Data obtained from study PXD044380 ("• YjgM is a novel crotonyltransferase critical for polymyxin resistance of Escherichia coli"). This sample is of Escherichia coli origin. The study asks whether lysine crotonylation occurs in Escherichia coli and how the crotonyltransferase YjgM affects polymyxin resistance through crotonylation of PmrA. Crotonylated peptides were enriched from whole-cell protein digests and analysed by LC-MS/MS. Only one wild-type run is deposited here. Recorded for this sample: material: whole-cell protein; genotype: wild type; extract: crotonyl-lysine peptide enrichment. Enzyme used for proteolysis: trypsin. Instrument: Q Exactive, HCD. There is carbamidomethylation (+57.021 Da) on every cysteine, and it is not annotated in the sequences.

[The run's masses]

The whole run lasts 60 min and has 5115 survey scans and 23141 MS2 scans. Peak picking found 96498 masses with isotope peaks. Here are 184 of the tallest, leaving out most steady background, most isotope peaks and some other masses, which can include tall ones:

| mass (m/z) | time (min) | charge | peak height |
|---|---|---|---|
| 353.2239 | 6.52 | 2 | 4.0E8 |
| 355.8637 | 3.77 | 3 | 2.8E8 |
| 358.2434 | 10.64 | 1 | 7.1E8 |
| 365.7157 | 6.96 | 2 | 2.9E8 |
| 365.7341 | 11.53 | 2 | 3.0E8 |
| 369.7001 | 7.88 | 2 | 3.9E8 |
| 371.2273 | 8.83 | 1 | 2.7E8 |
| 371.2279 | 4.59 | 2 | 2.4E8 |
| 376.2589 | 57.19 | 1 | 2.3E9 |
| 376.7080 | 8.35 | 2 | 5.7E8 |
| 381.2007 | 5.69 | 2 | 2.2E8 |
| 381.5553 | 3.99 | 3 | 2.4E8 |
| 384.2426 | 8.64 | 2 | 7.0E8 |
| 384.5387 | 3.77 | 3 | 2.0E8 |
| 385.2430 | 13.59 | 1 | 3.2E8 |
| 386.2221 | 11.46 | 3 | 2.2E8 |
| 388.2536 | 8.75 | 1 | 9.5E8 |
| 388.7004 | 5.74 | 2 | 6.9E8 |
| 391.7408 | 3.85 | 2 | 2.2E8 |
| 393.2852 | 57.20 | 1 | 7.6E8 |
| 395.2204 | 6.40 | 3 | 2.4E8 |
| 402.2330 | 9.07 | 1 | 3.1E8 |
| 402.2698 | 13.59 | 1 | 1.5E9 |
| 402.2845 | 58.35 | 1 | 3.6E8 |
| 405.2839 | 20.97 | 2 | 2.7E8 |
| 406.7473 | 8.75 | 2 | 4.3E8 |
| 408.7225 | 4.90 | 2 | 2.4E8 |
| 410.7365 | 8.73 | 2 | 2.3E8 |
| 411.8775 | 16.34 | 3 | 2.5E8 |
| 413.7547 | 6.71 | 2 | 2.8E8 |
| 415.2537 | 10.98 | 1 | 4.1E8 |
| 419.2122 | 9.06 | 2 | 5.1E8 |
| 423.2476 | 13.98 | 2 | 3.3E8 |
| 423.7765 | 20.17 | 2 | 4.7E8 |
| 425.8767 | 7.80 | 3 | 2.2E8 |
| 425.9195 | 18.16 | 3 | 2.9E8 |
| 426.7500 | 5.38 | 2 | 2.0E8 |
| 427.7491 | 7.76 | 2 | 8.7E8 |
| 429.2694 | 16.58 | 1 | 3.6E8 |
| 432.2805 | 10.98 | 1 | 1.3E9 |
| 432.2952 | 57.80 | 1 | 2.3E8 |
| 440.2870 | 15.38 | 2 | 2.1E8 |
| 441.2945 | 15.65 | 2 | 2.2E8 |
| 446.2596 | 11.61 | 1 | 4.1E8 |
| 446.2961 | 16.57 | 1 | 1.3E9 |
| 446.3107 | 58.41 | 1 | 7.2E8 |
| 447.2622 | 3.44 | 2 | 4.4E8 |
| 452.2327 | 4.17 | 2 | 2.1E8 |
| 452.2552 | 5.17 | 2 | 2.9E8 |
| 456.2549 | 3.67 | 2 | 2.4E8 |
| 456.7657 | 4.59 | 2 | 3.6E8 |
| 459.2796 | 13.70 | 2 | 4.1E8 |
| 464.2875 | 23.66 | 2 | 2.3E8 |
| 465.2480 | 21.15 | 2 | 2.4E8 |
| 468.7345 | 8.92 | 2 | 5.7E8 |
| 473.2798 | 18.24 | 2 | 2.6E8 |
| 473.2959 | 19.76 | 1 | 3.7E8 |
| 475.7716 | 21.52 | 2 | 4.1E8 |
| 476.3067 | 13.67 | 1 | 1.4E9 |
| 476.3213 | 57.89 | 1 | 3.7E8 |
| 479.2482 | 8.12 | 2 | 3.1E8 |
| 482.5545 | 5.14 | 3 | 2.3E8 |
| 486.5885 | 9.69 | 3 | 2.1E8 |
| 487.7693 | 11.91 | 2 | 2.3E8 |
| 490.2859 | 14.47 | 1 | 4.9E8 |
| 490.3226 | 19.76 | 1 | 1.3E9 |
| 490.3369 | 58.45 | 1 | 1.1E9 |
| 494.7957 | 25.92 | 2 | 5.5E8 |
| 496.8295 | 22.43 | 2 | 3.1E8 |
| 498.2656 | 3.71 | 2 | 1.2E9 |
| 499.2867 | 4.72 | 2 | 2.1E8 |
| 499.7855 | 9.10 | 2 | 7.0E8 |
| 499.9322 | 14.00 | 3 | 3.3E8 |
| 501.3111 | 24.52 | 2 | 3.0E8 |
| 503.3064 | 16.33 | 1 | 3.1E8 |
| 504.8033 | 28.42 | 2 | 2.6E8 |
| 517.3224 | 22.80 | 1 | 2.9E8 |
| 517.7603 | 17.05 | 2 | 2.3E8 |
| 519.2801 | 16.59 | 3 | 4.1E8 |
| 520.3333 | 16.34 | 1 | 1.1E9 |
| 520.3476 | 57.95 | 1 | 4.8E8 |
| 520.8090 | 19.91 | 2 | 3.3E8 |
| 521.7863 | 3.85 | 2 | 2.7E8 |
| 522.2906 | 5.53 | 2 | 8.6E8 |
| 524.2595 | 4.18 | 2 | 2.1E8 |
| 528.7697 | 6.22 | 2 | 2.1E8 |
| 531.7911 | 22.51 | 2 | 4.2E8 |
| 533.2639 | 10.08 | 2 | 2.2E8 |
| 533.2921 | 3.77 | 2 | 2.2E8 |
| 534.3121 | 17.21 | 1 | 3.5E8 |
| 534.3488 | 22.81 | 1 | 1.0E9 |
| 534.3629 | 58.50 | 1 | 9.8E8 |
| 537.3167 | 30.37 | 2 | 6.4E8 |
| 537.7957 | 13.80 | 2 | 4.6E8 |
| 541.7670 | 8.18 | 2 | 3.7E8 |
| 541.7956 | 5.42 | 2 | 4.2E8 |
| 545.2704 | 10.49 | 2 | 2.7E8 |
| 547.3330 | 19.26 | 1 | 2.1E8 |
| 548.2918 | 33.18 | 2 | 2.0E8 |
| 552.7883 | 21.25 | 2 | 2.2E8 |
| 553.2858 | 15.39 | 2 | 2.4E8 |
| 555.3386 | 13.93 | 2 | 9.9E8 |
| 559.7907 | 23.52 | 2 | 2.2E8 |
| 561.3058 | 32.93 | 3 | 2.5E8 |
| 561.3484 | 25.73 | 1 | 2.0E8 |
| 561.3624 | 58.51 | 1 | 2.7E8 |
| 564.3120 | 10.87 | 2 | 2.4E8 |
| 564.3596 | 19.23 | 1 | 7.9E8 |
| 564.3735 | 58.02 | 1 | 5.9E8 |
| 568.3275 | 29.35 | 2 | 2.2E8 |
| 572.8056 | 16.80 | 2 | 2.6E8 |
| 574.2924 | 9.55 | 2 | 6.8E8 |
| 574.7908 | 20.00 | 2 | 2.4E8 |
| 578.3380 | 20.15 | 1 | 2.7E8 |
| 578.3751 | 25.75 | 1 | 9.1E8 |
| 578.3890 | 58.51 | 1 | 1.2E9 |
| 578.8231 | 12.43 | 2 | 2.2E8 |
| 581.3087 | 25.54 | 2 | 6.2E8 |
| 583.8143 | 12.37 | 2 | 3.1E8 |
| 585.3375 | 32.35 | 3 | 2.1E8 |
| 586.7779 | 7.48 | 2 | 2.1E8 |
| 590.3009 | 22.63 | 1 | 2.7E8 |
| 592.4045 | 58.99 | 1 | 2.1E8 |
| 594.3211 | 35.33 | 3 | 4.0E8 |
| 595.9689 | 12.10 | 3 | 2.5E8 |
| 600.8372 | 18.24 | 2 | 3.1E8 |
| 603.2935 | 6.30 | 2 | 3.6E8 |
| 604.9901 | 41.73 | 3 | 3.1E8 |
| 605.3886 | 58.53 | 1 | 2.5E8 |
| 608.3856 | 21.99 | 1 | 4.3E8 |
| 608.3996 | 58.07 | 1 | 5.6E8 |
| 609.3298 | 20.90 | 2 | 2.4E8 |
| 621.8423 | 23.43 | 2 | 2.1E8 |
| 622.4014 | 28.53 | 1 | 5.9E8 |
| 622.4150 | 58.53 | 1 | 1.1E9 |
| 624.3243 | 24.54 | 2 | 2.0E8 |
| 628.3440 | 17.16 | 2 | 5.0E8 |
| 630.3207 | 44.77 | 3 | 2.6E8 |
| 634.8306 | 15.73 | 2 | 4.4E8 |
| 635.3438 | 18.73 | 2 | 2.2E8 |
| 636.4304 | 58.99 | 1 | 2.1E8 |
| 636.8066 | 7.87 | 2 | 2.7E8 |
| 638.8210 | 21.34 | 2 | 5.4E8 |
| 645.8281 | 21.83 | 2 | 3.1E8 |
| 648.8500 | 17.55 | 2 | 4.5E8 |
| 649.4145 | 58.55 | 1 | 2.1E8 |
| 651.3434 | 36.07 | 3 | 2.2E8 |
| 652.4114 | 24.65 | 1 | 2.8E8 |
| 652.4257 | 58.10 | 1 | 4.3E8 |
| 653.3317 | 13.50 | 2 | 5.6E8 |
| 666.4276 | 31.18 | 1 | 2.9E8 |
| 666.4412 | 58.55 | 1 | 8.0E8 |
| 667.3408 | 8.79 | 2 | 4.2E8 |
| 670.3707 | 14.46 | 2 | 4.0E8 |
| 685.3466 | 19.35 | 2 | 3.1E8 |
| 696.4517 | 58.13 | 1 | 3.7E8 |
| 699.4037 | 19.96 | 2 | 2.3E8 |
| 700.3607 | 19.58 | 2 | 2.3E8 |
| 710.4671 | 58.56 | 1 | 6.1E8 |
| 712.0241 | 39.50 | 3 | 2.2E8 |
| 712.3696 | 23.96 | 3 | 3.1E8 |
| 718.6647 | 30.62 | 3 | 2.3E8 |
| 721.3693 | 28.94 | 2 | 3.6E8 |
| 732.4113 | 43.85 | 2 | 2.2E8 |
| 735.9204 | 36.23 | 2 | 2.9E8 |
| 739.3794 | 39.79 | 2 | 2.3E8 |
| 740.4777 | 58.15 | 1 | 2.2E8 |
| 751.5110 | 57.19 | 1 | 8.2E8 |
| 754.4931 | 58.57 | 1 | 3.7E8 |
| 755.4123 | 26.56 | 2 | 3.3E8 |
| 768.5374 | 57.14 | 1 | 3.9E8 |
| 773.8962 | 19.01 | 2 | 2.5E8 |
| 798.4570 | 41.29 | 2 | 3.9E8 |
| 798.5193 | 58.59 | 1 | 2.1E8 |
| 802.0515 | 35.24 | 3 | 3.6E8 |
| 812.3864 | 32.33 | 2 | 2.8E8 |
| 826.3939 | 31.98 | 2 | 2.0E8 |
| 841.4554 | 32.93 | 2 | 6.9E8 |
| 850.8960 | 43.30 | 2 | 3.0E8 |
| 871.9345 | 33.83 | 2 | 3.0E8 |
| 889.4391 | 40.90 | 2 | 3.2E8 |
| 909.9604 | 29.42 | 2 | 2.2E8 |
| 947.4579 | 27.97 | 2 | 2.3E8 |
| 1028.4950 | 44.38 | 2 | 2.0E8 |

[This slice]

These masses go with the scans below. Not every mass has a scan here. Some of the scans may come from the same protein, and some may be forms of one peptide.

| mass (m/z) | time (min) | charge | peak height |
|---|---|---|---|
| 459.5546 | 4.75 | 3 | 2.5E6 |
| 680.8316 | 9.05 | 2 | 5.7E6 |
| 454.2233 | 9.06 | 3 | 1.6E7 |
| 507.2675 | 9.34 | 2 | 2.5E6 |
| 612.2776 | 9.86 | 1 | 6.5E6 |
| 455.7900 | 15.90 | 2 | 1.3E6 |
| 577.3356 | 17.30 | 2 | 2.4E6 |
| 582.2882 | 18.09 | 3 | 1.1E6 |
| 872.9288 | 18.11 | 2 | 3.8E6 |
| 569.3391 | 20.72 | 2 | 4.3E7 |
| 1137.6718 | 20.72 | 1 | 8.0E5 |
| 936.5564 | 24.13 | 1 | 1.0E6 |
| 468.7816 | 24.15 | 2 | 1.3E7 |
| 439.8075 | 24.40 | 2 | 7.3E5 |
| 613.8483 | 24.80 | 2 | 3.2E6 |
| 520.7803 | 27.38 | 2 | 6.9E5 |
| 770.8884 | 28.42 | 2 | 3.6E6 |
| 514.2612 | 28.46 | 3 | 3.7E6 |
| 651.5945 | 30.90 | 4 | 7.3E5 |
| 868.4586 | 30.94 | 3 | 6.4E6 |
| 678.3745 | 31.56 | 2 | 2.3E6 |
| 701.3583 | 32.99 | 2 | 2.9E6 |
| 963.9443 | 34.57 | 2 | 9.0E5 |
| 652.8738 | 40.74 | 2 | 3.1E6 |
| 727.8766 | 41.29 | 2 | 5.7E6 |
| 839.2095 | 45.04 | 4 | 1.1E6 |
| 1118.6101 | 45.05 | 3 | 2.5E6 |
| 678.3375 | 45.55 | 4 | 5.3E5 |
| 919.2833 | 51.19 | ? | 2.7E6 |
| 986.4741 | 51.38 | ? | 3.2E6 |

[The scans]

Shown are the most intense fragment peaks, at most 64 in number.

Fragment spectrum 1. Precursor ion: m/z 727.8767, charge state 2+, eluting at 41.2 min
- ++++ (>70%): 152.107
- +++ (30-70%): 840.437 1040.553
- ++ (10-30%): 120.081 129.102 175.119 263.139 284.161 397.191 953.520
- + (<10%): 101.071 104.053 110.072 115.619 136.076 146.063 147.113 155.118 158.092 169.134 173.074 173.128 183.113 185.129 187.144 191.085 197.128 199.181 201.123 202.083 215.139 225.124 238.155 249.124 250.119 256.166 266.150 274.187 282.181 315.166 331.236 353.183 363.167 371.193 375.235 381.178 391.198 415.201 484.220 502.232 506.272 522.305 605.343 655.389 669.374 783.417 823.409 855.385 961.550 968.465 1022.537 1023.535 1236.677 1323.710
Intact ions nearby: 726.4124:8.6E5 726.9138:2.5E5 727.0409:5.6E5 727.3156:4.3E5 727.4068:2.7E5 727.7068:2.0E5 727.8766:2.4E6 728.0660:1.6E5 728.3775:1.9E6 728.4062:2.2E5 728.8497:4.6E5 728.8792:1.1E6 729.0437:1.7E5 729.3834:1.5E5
Proposed peptide: MSK(+68.03)SLGNFFTVR (prob. 0.99)
From: Cysteine--tRNA ligase (cysS, Q8XCT9)
Identified fragments: imm M 104.053; imm F 120.081; y1-NH3 158.092; internal-SL-CO 173.128; y1 175.119; internal-SL-H2O 183.113; a2 191.085; internal-SL 201.123; internal-FT 249.124; internal-SK(+68.03)-CO 256.166; internal-SK(+68.03)-H2O 266.150; y2 274.187; internal-SK(+68.03) 284.161; internal-SK(+68.03)S-H2O 353.183; internal-SK(+68.03)S 371.193; y3 375.235; b3-H2O 397.191; b3 415.201; b4-H2O 484.220; b4 502.232; y4 522.305; y5 669.374; y6 783.417; y7-NH3 823.409; y7 840.437; y8 953.520; y9-H2O 1022.537; y9-NH3 1023.535; y9 1040.553; y10 1236.677; y11 1323.710

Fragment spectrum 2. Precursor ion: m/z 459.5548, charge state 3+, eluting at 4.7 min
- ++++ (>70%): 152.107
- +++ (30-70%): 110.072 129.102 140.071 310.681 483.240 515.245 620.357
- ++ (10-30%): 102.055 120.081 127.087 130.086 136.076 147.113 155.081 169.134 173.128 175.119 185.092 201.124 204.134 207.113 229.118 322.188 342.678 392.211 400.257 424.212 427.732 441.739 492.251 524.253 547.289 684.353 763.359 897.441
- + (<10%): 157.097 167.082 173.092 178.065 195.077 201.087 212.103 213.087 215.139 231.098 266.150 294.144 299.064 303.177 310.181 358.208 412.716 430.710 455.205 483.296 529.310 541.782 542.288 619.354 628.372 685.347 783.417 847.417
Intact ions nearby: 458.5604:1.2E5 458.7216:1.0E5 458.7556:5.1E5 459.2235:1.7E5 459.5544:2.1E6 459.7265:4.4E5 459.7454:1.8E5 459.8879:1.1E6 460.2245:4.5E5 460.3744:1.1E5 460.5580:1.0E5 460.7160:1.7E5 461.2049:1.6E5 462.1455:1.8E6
Proposed peptide: ETVEAYHM(+15.99)K(+68.03)GK (prob. 0.99)
From: UTP--glucose-1-phosphate uridylyltransferase (galU, P0AEP5)
Identified fragments: a1 102.055; imm H 110.072; y1-H2O 129.102; y1-NH3 130.086; imm Y 136.076; y1 147.113; y2 204.134; b2-H2O 213.087; b2 231.098; y5-CH4SO++ 310.681; y5++ 342.678; y6-CH4SO++ 392.211; y3 400.257; y6++ 424.212; y4-CH4SO 483.296; y8-CH4SO++ 492.251; y8-H2O++ 515.245; y8++ 524.253; y4 547.289; y5-CH4SO 620.357; y5 684.353; y6-CH4SO 783.417; y6 847.417

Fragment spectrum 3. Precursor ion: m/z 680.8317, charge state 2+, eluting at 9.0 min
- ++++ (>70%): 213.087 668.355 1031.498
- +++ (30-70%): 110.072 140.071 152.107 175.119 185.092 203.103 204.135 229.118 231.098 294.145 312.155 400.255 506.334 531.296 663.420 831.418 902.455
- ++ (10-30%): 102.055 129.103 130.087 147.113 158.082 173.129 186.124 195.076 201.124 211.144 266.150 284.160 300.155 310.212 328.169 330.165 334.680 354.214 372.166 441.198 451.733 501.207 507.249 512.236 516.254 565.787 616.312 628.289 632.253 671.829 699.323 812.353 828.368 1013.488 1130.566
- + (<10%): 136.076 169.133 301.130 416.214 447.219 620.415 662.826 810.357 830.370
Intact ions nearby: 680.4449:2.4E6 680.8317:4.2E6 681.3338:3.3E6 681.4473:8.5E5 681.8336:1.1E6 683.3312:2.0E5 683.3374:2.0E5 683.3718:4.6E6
Compared with scan 2, this peptide measures about 15.99 Da lighter. Shared peaks include that scan's b2, y1, y2 and y3. Shifted by that mass, divided by the ion's charge: scan 2's y4 to 531.296, y5 to 668.355, y5++ to 334.680, y6 to 831.418, y6++ to 416.214.
Proposed peptide: ETVEAYHMK(+68.03)GK (prob. 0.99)
From: UTP--glucose-1-phosphate uridylyltransferase (galU, P0AEP5)
Identified fragments: a1 102.055; imm H 110.072; y1-H2O 129.103; y1-NH3 130.087; imm Y 136.076; y1 147.113; internal-TV-CO 173.129; y2-H2O 186.124; internal-TV 201.124; a2 203.103; y2 204.135; b2-H2O 213.087; internal-VE 229.118; b2 231.098; internal-VEA 300.155; internal-YH 301.130; b3-H2O 312.155; internal-MK(+68.03) 328.169; b3 330.165; y5++ 334.680; internal-AYH 372.166; y3 400.255; y6++ 416.214; b4-H2O 441.198; y7++ 451.733; internal-EAYH 501.207; y8-H2O++ 507.249; b5-H2O 512.236; y8++ 516.254; y4 531.296; y9++ 565.787; y10++ 616.312; internal-YHMK(+68.03) 628.289; y5 668.355; parent-H2O++ 671.829; b7-H2O 812.353; b7 830.370; y6 831.418; y7 902.455; y8-H2O 1013.488; y8 1031.498; y9 1130.566

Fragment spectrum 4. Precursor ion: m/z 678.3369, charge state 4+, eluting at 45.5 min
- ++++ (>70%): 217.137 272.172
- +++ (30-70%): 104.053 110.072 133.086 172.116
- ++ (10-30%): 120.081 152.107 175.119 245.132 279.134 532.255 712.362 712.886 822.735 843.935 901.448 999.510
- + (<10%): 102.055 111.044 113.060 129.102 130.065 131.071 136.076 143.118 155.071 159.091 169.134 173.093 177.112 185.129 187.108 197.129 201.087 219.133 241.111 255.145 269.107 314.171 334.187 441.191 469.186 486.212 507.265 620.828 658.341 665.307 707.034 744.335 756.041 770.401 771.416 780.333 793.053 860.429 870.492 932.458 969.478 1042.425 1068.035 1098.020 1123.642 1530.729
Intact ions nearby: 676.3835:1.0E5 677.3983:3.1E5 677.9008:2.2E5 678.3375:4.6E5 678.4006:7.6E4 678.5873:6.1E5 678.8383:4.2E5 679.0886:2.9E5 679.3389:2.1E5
Proposed peptide: MIAEMHK(+68.03)DFDALNILRPDMEPR (prob. 0.99)
From: Cysteine--tRNA ligase (cysS, Q8XCT9)
Identified fragments: imm E 102.055; imm M 104.053; imm H 110.072; imm F 120.081; internal-AE-CO 173.093; y1 175.119; internal-IA 185.129; internal-AE 201.087; a2 217.137; internal-MH-CO 241.111; b2 245.132; y2-NH3 255.145; internal-MH 269.107; y2 272.172; internal-IAE 314.171; internal-HK(+68.03) 334.187; internal-AEMH 469.186; y8++ 507.265; y4 532.255; y10++ 620.828; y17+++ 712.362; y12++ 712.886; y6 744.335; y18+++ 756.041; y13++ 770.401; y20+++ 822.735; y14++ 843.935; y21+++ 860.429; y15++ 901.448; y16++ 999.510; y17++ 1068.035

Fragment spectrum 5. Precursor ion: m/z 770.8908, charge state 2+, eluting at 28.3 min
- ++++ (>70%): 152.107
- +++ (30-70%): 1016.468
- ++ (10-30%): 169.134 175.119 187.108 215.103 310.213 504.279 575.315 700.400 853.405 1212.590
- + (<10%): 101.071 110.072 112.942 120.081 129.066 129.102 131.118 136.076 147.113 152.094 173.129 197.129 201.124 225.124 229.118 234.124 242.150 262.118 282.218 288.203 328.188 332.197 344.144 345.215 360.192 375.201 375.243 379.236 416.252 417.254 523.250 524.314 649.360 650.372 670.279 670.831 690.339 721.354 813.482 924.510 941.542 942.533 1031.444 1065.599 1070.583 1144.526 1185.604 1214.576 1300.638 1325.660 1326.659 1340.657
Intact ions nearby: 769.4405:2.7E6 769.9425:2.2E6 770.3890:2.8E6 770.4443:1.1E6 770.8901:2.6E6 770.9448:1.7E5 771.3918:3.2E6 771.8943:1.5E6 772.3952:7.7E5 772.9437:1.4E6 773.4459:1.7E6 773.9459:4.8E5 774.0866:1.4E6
Proposed peptide: DVLK(+68.03)YYDAETVR with an M+1 precursor (prob. 0.90)
From: Cysteine--tRNA ligase (cysS, Q8XCT9)
Identified fragments: imm Y 136.076; y1 175.119; a2 187.108; b2 215.103; b3 328.188; y4 504.279; b4 524.314; y5 575.315; y6 690.339; y7 853.405; y8 1016.468; y9 1212.590

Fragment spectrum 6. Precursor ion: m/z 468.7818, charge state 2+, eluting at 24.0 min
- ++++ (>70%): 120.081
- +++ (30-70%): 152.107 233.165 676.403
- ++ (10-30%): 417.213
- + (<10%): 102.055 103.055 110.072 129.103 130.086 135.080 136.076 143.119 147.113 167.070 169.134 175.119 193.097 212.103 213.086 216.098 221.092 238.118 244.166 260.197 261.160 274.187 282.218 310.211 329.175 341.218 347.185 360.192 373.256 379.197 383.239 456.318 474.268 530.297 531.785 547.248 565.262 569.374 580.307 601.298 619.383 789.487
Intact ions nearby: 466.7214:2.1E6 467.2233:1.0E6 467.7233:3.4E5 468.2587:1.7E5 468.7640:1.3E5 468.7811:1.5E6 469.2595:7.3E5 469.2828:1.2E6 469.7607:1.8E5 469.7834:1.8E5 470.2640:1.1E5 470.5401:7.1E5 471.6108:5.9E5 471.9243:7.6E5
Proposed peptide: FLGYK(+68.03)LK (prob. 0.99)
From: Cysteine--tRNA ligase (cysS, Q8XCT9)
Identified fragments: imm F 120.081; y1-H2O 129.103; y1-NH3 130.086; imm Y 136.076; y1 147.113; internal-GY-CO 193.097; internal-GY 221.092; a2 233.165; y2 260.197; b2 261.160; internal-K(+68.03)L-CO 282.218; internal-K(+68.03)L 310.211; internal-YK(+68.03) 360.192; internal-GYK(+68.03) 417.213; y3 456.318; internal-LGYK(+68.03) 530.297; y4 619.383; y5 676.403; y6 789.487

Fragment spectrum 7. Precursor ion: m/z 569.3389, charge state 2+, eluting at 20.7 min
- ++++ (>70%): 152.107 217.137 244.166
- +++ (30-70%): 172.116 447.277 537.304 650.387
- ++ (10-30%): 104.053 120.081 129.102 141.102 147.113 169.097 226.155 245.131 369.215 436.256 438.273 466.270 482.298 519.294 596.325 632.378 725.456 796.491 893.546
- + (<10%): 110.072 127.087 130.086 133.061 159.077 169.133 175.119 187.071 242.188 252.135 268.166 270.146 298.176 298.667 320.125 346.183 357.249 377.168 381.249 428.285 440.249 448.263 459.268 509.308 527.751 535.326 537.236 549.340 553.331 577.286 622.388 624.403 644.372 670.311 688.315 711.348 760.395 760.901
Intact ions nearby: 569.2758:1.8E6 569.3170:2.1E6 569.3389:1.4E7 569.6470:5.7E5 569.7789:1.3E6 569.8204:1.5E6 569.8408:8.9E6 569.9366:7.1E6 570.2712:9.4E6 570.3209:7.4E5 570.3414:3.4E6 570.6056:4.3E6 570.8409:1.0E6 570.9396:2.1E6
Proposed peptide: MLPATK(+68.03)AIPK (prob. 0.99)
From: UTP--glucose-1-phosphate uridylyltransferase (galU, P0AEP5) (or a close relative)
Identified fragments: imm M 104.053; y1-H2O 129.102; y1-NH3 130.086; internal-PA-CO 141.102; y1 147.113; internal-PA 169.097; a2 217.137; y2-H2O 226.155; y2 244.166; b2 245.131; internal-PAT-H2O 252.135; internal-K(+68.03)A 268.166; internal-PAT 270.146; internal-TK(+68.03) 298.176; y3 357.249; internal-ATK(+68.03) 369.215; internal-K(+68.03)AI 381.249; y4 428.285; y8-H2O++ 438.273; internal-ATK(+68.03)A 440.249; y8++ 447.277; internal-TK(+68.03)AI 482.298; internal-PATK(+68.03)A 537.304; y5 624.403; internal-PATK(+68.03)AI 650.387; y6 725.456; y7 796.491; y8 893.546

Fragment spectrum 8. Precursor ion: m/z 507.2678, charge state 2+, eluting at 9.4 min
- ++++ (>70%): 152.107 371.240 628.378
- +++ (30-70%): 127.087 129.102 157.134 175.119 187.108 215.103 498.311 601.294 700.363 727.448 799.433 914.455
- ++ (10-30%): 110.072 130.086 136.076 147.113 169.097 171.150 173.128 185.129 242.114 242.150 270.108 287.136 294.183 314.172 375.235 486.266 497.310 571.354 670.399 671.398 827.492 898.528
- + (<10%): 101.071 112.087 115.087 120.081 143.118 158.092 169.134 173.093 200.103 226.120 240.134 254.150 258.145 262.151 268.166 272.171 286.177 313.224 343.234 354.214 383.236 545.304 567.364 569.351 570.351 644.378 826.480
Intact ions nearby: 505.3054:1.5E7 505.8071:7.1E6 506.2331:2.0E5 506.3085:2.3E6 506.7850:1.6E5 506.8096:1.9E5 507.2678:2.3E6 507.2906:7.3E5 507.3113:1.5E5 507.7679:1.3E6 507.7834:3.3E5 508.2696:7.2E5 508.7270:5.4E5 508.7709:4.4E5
Proposed peptide: VDVVDDK(+68.03)R (prob. 0.99)
From: Cysteine--tRNA ligase (cysS, Q8XCT9)
Identified fragments: imm R-NH3 112.087; y1-NH3 158.092; y1 175.119; a2 187.108; b2 215.103; a3 286.177; b3 314.172; y2-NH3 354.214; y2 371.240; y3 486.266; y4 601.294; y5 700.363; y6 799.433; y7 914.455

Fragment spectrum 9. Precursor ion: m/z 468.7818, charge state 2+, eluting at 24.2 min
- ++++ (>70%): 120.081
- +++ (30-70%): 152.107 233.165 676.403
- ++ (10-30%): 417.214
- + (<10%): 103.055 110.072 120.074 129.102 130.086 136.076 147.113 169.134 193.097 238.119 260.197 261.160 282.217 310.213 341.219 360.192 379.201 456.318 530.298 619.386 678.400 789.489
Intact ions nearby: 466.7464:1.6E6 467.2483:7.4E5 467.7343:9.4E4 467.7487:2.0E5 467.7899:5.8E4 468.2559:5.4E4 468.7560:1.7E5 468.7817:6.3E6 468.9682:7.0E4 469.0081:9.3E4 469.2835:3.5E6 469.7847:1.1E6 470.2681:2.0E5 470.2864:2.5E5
The same precursor as scan 6 and at about the same time. Recurring here: that scan's b2, y1, y2, y3, y4, y5 and y6.
Proposed peptide: FLGYK(+68.03)LK (prob. 0.99)
From: Cysteine--tRNA ligase (cysS, Q8XCT9)
Identified fragments: imm F 120.081; y1-H2O 129.102; y1-NH3 130.086; imm Y 136.076; y1 147.113; a2 233.165; y2 260.197; b2 261.160; internal-K(+68.03)L-CO 282.217; internal-K(+68.03)L 310.213; internal-YK(+68.03) 360.192; internal-GYK(+68.03) 417.214; y3 456.318; internal-LGYK(+68.03) 530.298; y4 619.386; y5 676.403; y6 789.489

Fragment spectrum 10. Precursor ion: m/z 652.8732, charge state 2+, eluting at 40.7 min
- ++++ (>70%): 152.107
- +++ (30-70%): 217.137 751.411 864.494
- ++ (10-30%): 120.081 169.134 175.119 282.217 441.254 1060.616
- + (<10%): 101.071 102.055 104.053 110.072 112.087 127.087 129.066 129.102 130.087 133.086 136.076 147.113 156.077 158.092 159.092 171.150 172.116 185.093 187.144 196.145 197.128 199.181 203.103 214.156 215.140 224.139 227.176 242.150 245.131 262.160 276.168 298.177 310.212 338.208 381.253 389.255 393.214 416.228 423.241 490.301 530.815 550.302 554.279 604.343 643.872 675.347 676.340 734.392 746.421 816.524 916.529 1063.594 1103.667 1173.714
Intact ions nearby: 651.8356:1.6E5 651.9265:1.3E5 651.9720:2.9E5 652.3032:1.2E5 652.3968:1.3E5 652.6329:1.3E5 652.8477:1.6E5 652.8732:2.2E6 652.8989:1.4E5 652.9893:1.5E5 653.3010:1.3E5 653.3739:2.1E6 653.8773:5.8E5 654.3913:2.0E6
Proposed peptide: MLK(+68.03)IFNTLTR (prob. 0.99)
From: Cysteine--tRNA ligase (cysS, Q8XCT9)
Identified fragments: imm M 104.053; imm R-NH3 112.087; imm F 120.081; y1-NH3 158.092; y1 175.119; internal-TL-CO 187.144; internal-TL-H2O 197.128; internal-TL 215.140; a2 217.137; b2 245.131; y2 276.168; internal-LK(+68.03)-CO 282.217; internal-LK(+68.03) 310.212; y3 389.255; b3-H2O 423.241; b3 441.254; y4 490.301; y8++ 530.815; y5 604.343; parent-H2O++ 643.872; y6-NH3 734.392; y6 751.411; y7 864.494; y8 1060.616; y9 1173.714

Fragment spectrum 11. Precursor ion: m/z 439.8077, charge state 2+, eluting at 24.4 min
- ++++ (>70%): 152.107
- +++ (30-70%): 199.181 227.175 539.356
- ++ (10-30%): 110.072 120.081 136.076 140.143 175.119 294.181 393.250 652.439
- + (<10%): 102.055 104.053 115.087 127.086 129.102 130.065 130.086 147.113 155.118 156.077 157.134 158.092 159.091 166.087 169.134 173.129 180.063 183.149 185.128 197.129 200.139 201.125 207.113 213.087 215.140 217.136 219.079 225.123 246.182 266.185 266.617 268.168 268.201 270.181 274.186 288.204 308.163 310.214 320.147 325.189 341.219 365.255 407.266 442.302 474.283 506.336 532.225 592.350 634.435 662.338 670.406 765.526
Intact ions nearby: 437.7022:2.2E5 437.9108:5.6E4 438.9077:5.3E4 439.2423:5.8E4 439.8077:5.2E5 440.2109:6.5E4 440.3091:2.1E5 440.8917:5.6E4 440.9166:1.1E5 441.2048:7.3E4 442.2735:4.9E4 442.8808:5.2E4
Proposed peptide: ILIPK(+68.03)VK (prob. 0.99)
From: Uncharacterized protein YtfK (ytfK, P0ADE2)
Identified fragments: y1-H2O 129.102; y1-NH3 130.086; y1 147.113; a2 199.181; b2 227.175; y2 246.182; y4++ 270.181; internal-PK(+68.03)V 393.250; internal-IPK(+68.03) 407.266; y3 442.302; internal-IPK(+68.03)V 506.336; y4 539.356; y5 652.439; y6 765.526

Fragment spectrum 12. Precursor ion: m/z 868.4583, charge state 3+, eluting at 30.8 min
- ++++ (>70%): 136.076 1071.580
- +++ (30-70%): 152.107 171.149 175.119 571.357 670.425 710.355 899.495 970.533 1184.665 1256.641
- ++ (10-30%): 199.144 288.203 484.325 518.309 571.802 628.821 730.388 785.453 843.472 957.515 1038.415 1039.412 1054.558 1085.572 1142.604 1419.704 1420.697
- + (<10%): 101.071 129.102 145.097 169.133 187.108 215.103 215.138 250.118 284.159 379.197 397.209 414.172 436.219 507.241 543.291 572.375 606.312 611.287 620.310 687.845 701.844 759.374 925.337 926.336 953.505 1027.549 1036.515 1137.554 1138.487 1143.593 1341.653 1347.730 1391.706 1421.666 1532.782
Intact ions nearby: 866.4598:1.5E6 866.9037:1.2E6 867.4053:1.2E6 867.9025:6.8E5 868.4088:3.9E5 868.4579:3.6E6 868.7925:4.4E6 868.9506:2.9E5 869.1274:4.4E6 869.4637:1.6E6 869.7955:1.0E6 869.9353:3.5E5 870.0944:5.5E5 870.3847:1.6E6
Proposed peptide: VVYRPDINQGNYLTANDVSK(+68.03)IR (prob. 0.99)
From: Outer membrane protein assembly factor BamE (bamE, P0A937)
Identified fragments: imm Q 101.071; imm Y 136.076; a2 171.149; y1 175.119; internal-VS 187.108; b2 199.144; internal-DV 215.103; internal-LT 215.138; internal-SK(+68.03) 284.159; y2 288.203; internal-NQGN 414.172; y3 484.325; b4 518.309; b9++ 543.291; y4 571.357; b10++ 571.802; b11-NH3++ 620.310; b11++ 628.821; y5 670.425; b12-NH3++ 701.844; b12++ 710.355; b6 730.388; y6 785.453; b7 843.472; y7 899.495; y8-NH3 953.505; b8 957.515; y8 970.533; y9-NH3 1054.558; y9 1071.580; b9 1085.572; b10 1142.604; y10 1184.665; b11 1256.641; y11 1347.730; a12 1391.706; b12 1419.704; b12 13C 1420.697; b13 1532.782

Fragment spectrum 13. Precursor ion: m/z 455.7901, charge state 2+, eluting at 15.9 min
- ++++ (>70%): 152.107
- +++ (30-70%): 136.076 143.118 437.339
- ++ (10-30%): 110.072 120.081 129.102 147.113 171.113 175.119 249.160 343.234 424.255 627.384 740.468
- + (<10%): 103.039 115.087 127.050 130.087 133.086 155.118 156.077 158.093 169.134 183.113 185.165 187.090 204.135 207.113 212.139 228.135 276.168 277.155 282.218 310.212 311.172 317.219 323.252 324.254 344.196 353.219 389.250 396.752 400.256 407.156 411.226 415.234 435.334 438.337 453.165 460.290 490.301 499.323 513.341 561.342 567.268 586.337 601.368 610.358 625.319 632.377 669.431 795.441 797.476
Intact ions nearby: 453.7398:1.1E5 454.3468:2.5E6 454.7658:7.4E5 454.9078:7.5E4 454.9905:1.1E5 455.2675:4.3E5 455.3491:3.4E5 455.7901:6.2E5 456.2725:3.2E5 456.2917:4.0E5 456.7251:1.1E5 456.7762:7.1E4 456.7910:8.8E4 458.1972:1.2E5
Proposed peptide: AVLNK(+68.03)LGK (prob. 0.99)
From: N-acetylmuramoyl-L-alanine amidase AmiC (amiC, P63883)
Identified fragments: y1-H2O 129.102; y1-NH3 130.087; a2 143.118; y1 147.113; b2 171.113; y2 204.135; y3 317.219; internal-LNK(+68.03) 424.255; y4 513.341; y5-NH3 610.358; y5 627.384; y6 740.468

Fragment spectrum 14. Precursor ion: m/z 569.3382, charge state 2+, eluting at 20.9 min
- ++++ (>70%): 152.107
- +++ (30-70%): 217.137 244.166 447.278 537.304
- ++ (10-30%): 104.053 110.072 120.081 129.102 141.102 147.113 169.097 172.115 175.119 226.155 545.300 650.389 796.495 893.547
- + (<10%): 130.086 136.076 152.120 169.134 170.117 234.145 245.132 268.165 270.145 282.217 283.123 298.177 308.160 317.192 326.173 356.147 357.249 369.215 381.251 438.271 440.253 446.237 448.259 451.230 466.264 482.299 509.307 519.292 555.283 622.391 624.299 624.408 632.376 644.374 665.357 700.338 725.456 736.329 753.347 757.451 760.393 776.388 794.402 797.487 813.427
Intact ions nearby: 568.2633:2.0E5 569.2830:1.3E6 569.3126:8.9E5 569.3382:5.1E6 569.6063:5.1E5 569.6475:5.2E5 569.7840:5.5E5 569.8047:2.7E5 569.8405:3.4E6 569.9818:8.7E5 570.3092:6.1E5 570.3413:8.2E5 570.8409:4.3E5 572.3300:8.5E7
The same precursor as scan 7 and at about the same time. Shared peaks include scan 7's y1, y2, y3, y5, y6, y7, y8 and y8++.
Proposed peptide: MLPATK(+68.03)AIPK (prob. 0.99)
From: UTP--glucose-1-phosphate uridylyltransferase (galU, P0AEP5) (or a close relative)
Identified fragments: imm M 104.053; y1-H2O 129.102; y1-NH3 130.086; y1 147.113; a2 217.137; y2-H2O 226.155; y2 244.166; b2 245.132; internal-PAT 270.145; y3 357.249; internal-ATK(+68.03) 369.215; internal-K(+68.03)AI 381.251; y8-H2O++ 438.271; internal-ATK(+68.03)A 440.253; y8++ 447.278; internal-PATK(+68.03) 466.264; internal-TK(+68.03)AI 482.299; internal-PATK(+68.03)A 537.304; y5 624.408; internal-PATK(+68.03)AI 650.389; y6 725.456; y7 796.495; y8 893.547

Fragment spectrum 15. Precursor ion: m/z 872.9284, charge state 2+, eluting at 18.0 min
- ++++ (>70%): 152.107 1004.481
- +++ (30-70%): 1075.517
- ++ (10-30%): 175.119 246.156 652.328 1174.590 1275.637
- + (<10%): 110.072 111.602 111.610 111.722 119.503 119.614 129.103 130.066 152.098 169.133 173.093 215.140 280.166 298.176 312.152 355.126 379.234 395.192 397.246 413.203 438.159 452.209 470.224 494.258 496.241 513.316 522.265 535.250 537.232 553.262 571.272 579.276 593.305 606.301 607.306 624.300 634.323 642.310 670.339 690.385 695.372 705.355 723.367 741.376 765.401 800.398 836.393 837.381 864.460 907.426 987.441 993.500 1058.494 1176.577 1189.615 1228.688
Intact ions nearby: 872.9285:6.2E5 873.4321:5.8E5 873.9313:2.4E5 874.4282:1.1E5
Proposed peptide: GTDK(+68.03)TVAPAGGEAFEAR (prob. 0.99)
From: Cysteine--tRNA ligase (cysS, Q8XCT9)
Identified fragments: y1 175.119; y2 246.156; internal-K(+68.03)T-H2O 280.166; internal-K(+68.03)T 298.176; internal-K(+68.03)TV-H2O 379.234; internal-TDK(+68.03)-H2O 395.192; internal-K(+68.03)TV 397.246; internal-TDK(+68.03) 413.203; b4-H2O 452.209; b4 470.224; y4 522.265; b5-H2O 553.262; b5 571.272; y5 593.305; b6-H2O 652.328; b6 670.339; b7-H2O 723.367; b7 741.376; y8 836.393; y9 907.426; y10 1004.481; y11-NH3 1058.494; y11 1075.517; y12 1174.590; y13 1275.637

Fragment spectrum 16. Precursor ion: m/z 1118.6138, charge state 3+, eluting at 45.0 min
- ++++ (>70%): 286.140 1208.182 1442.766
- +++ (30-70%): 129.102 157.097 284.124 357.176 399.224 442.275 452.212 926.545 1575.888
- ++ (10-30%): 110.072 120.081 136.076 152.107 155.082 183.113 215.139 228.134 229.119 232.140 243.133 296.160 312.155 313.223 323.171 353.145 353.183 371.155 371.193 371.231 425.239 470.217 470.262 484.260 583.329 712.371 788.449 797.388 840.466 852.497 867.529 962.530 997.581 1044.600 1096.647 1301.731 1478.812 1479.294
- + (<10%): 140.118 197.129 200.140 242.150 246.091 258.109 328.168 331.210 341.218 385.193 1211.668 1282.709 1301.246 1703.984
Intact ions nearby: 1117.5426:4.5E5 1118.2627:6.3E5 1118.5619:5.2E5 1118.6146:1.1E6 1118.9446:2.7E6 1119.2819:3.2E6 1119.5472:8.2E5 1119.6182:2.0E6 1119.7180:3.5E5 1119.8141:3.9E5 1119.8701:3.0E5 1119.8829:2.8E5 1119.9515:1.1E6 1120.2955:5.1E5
Proposed peptide: GVELAPGESVPMVGVVEKPK(+68.03)ADVAPSNLAIVGR (prob. 0.99)
From: UTP--glucose-1-phosphate uridylyltransferase (galU, P0AEP5)
Identified fragments: a2 129.102; internal-PG 155.082; b2 157.097; internal-VP 197.129; internal-NL-CO 200.140; internal-EL-CO 215.139; internal-NL 228.134; internal-VE 229.119; y2 232.140; internal-EL 243.133; internal-PGE 284.124; b3 286.140; internal-VPM 328.168; y3 331.210; internal-AIVG 341.218; internal-ADVA 357.176; internal-PGES 371.155; a4 371.231; internal-PMVG 385.193; b4 399.224; b5 470.262; internal-PMVGV 484.260; internal-PMVGVV 583.329; y15++ 788.449; y16++ 852.497; y9 926.545; y10 997.581; y20++ 1044.600; y11 1096.647; y23++ 1208.182; y12 1211.668; y13 1282.709; y15 1575.888; y16 1703.984

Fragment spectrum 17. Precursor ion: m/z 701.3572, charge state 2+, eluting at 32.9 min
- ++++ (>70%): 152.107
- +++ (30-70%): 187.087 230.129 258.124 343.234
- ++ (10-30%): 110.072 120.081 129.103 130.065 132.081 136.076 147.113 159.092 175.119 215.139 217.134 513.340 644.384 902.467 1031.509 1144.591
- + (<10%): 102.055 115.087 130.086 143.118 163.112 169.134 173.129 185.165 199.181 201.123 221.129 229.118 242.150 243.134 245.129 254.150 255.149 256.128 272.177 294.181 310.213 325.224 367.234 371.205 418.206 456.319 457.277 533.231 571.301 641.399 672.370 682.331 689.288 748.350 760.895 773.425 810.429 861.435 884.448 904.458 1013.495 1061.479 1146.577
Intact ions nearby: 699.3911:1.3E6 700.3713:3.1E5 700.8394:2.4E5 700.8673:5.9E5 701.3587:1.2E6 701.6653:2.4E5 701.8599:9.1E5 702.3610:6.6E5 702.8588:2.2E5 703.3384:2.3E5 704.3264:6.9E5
Proposed peptide: AWLEEEMGIK(+68.03)K (prob. 0.99)
From: UTP--glucose-1-phosphate uridylyltransferase (galU, P0AEP5)
Identified fragments: imm E 102.055; y1-H2O 129.103; y1-NH3 130.086; y1 147.113; imm W 159.092; a2 230.129; b2 258.124; y2-H2O 325.224; y2 343.234; internal-GIK(+68.03) 367.234; b3 371.205; y3 456.319; y4 513.340; y5 644.384; y6 773.425; y7-H2O 884.448; y7 902.467; y8-H2O 1013.495; y8 1031.509; y9 1144.591

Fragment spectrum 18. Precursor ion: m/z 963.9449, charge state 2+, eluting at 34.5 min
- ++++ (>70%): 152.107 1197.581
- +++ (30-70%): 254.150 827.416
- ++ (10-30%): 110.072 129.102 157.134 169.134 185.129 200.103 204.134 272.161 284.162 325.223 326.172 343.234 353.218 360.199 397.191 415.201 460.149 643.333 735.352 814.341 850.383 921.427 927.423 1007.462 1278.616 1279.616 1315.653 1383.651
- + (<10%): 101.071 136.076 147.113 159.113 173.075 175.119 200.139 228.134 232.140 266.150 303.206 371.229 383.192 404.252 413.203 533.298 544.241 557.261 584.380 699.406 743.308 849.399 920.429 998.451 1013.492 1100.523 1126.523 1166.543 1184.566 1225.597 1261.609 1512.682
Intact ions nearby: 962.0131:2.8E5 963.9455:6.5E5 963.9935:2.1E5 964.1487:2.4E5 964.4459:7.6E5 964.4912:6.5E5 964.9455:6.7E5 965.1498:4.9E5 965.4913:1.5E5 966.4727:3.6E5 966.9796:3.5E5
Proposed peptide: MSK(+68.03)EGEPSWPSPWGAGR (prob. 0.90)
From: Cysteine--tRNA ligase (cysS, Q8XCT9)
Identified fragments: y1 175.119; y2 232.140; y4 360.199; internal-K(+68.03)EG 383.192; b3-H2O 397.191; internal-SK(+68.03)E 413.203; b3 415.201; b4 544.241; y6 643.333; y8 827.416; y9 1013.492; y10 1100.523; y11 1197.581; y13 1383.651; y14 1512.682

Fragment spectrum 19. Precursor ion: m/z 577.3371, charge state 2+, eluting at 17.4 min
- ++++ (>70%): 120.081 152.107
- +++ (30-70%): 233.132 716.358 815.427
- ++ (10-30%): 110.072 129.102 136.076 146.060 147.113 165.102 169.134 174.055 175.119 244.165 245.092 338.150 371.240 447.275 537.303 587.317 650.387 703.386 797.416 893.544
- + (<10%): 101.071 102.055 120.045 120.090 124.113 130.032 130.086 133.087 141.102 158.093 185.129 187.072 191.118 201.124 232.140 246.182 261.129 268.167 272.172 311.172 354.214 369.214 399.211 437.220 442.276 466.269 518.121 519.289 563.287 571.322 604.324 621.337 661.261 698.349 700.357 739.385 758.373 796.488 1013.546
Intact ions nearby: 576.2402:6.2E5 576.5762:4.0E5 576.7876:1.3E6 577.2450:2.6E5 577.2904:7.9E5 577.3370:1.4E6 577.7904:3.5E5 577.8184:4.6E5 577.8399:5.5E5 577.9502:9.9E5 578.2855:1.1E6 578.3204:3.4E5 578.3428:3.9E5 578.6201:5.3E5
Against scan 7, the neutral mass is about 16.00 Da heavier. Shared peaks include that scan's y1, y2, y7, y8 and y8++. Shifted by that mass: scan 7's b2 to 261.129.
Proposed peptide: M(+15.99)LPATK(+68.03)AIPK (prob. 0.95)
From: UTP--glucose-1-phosphate uridylyltransferase (galU, P0AEP5) (or a close relative)
Identified fragments: y1-H2O 129.102; y1-NH3 130.086; y1 147.113; a2 233.132; y2 244.165; b2 261.129; b7++ 399.211; y8++ 447.275; b5-CH4SO 466.269; y7 796.488; b7 797.416; y8 893.544

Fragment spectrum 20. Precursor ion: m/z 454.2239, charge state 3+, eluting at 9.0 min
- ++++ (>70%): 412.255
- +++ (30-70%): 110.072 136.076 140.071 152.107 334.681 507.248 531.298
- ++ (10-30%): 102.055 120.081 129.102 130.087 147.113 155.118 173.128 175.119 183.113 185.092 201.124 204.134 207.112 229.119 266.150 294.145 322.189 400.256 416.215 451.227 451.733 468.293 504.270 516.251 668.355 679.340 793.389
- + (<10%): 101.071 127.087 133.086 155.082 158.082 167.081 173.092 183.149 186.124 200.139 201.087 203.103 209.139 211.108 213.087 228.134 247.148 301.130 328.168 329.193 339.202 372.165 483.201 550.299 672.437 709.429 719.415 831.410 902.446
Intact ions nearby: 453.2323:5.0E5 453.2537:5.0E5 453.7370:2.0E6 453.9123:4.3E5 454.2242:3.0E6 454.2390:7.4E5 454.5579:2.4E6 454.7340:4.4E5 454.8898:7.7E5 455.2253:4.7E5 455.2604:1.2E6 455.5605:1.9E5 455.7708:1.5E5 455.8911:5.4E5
Same neutral mass as scan 3, in a different charge state and at about the same time. The peaks in common include that scan's y4, y5, y5++, y6, y6++, y7, y7++ and y8++.
Proposed peptide: ETVEAYHMK(+68.03)GK (prob. 0.99)
From: UTP--glucose-1-phosphate uridylyltransferase (galU, P0AEP5)
Identified fragments: a1 102.055; imm H 110.072; y1-H2O 129.102; y1-NH3 130.087; imm Y 136.076; y1 147.113; y2-H2O 186.124; a2 203.103; y2 204.134; b2-H2O 213.087; y4++ 266.150; y5++ 334.681; internal-AYH 372.165; y3 400.256; y6++ 416.215; y7++ 451.733; y8-H2O++ 507.248; y8++ 516.251; y4 531.298; y5 668.355; y6 831.410; y7 902.446

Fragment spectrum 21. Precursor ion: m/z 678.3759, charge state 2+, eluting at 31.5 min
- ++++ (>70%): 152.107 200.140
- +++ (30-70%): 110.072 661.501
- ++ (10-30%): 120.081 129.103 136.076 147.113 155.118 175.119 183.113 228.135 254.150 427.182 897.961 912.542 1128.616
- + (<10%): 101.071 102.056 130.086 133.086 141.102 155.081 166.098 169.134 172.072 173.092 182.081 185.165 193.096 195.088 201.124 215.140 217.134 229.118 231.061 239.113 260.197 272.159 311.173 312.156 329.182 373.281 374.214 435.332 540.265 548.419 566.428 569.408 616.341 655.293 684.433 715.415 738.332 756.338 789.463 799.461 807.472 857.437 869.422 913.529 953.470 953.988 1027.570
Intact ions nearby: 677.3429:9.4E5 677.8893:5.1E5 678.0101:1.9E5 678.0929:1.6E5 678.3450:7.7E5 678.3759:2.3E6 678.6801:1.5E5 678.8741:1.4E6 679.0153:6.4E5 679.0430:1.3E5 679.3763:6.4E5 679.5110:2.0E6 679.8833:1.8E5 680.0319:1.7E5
Proposed peptide: NITDIDDK(+68.03)IIK (prob. 0.99)
From: Cysteine--tRNA ligase (cysS, Q8XCT9)
Identified fragments: y1-H2O 129.103; y1-NH3 130.086; y1 147.113; a2 200.140; b2 228.135; y2 260.197; b3-H2O 311.173; b3-NH3 312.156; b3 329.182; y3 373.281; b4-NH3 427.182; b5-NH3 540.265; y4 569.408; b6-NH3 655.293; y5 684.433; y6 799.461; y7 912.542; y8 1027.570; y9 1128.616

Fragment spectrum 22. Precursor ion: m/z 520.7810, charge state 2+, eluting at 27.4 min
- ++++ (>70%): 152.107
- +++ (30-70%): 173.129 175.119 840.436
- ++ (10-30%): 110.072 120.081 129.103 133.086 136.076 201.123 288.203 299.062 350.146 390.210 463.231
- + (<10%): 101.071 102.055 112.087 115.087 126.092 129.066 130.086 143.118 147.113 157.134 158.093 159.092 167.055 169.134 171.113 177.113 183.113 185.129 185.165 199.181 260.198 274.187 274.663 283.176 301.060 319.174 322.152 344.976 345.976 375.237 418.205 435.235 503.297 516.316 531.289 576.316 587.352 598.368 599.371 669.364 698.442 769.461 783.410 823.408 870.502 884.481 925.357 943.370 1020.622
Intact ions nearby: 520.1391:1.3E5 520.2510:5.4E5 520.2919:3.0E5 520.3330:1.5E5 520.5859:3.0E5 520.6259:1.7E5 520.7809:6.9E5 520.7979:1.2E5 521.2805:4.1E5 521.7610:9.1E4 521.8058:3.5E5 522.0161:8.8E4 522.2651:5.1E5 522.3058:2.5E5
Against scan 1, this peptide measures about 414.19 Da lighter. Shared peaks include scan 1's y1, y2, y3, y5, y6 and y7.
Proposed peptide: SLGNFFTVR (prob. 0.90)
From: Cysteine--tRNA ligase (cysS, Q8XCT9)
Identified fragments: imm R-NH3 112.087; imm F 120.081; y1-NH3 158.093; a2 173.129; y1 175.119; b2-H2O 183.113; b2 201.123; y2 274.187; y3 375.237; y5 669.364; y6 783.410; y7-NH3 823.408; y7 840.436

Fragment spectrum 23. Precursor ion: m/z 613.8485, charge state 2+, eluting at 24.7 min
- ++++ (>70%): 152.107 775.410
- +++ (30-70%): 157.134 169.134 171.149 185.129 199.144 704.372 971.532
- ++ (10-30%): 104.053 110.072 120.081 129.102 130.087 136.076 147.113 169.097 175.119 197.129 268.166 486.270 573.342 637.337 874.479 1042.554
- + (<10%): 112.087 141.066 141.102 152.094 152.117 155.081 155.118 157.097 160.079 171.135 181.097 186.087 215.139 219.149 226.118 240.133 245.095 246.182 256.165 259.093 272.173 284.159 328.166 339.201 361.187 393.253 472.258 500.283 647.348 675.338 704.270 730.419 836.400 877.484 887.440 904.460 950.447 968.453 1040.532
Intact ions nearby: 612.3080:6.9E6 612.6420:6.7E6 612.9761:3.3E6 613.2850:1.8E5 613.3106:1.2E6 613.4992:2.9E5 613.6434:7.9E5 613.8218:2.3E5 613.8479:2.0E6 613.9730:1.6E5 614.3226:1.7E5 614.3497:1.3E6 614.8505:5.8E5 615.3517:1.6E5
Proposed peptide: ALAPVAGFK(+68.03)ER (prob. 0.90)
From: N-acetylmuramoyl-L-alanine amidase AmiC (amiC, P63883)
Identified fragments: imm R-NH3 112.087; imm F 120.081; a2 157.134; y1 175.119; b2 185.129; b3 256.165; internal-APV 268.166; internal-APVA 339.201; internal-AGFK(+68.03) 472.258; y8++ 486.270; y3 500.283; y4 647.348; y5 704.372; y6 775.410; y7 874.479; y8 971.532

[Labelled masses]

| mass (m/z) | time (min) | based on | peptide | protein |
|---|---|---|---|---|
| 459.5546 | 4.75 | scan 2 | ETVEAYHM(+15.99)K(+68.03)GK | galU |
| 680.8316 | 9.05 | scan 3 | ETVEAYHMK(+68.03)GK | galU |
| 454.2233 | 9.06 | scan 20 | ETVEAYHMK(+68.03)GK | galU |
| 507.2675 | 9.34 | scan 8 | VDVVDDK(+68.03)R | cysS |
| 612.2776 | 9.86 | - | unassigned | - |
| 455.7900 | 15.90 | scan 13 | AVLNK(+68.03)LGK | amiC |
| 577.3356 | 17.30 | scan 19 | M(+15.99)LPATK(+68.03)AIPK | galU (or a close relative) |
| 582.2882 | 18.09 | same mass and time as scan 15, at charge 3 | GTDK(+68.03)TVAPAGGEAFEAR | cysS |
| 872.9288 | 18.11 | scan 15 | GTDK(+68.03)TVAPAGGEAFEAR | cysS |
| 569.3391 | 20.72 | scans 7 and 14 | MLPATK(+68.03)AIPK | galU (or a close relative) |
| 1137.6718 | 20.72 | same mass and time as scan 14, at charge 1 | MLPATK(+68.03)AIPK | galU (or a close relative) |
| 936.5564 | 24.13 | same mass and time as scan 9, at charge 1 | FLGYK(+68.03)LK | cysS |
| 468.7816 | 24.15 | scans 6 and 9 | FLGYK(+68.03)LK | cysS |
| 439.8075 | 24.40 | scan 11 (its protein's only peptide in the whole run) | ILIPK(+68.03)VK | ytfK (rests on one peptide) |
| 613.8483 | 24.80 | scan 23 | ALAPVAGFK(+68.03)ER | amiC |
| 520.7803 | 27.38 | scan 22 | SLGNFFTVR | cysS |
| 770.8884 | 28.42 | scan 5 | DVLK(+68.03)YYDAETVR with an M+1 precursor | cysS |
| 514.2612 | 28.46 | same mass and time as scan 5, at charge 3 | DVLK(+68.03)YYDAETVR with an M+1 precursor | cysS |
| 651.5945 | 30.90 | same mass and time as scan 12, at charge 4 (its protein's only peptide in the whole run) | VVYRPDINQGNYLTANDVSK(+68.03)IR | bamE (rests on one peptide) |
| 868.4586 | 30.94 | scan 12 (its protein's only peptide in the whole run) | VVYRPDINQGNYLTANDVSK(+68.03)IR | bamE (rests on one peptide) |
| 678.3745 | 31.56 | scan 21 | NITDIDDK(+68.03)IIK | cysS |
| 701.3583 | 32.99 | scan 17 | AWLEEEMGIK(+68.03)K | galU |
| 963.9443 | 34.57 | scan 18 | MSK(+68.03)EGEPSWPSPWGAGR | cysS |
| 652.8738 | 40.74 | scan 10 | MLK(+68.03)IFNTLTR | cysS |
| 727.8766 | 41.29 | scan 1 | MSK(+68.03)SLGNFFTVR | cysS |
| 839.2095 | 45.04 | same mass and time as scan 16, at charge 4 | GVELAPGESVPMVGVVEKPK(+68.03)ADVAPSNLAIVGR | galU |
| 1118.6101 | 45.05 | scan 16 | GVELAPGESVPMVGVVEKPK(+68.03)ADVAPSNLAIVGR | galU |
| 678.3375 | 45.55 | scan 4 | MIAEMHK(+68.03)DFDALNILRPDMEPR | cysS |
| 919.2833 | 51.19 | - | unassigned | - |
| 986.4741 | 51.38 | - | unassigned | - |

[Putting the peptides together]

- Scans 1, 4, 5, 6, 8, 9, 10, 15, 18, 21 and 22: 10 peptides of Cysteine--tRNA ligase (cysS, Q8XCT9). These scans cover residues 1-10, 56-62, 66-76, 92-113, 169-176, 186-202, 267-290 and 325-341 of its 461 residues.
- Scans 2, 3, 7, 14, 16, 17, 19 and 20: 4 peptides of UTP--glucose-1-phosphate uridylyltransferase (galU, P0AEP5). These scans cover residues 22-31, 185-217, 252-262 and 292-302 of its 302 residues. 1 of the peptides could also come from a close relative.
- Scans 13 and 23: 2 peptides of N-acetylmuramoyl-L-alanine amidase AmiC (amiC, P63883). These scans cover residues 127-137 and 338-345 of its 417 residues.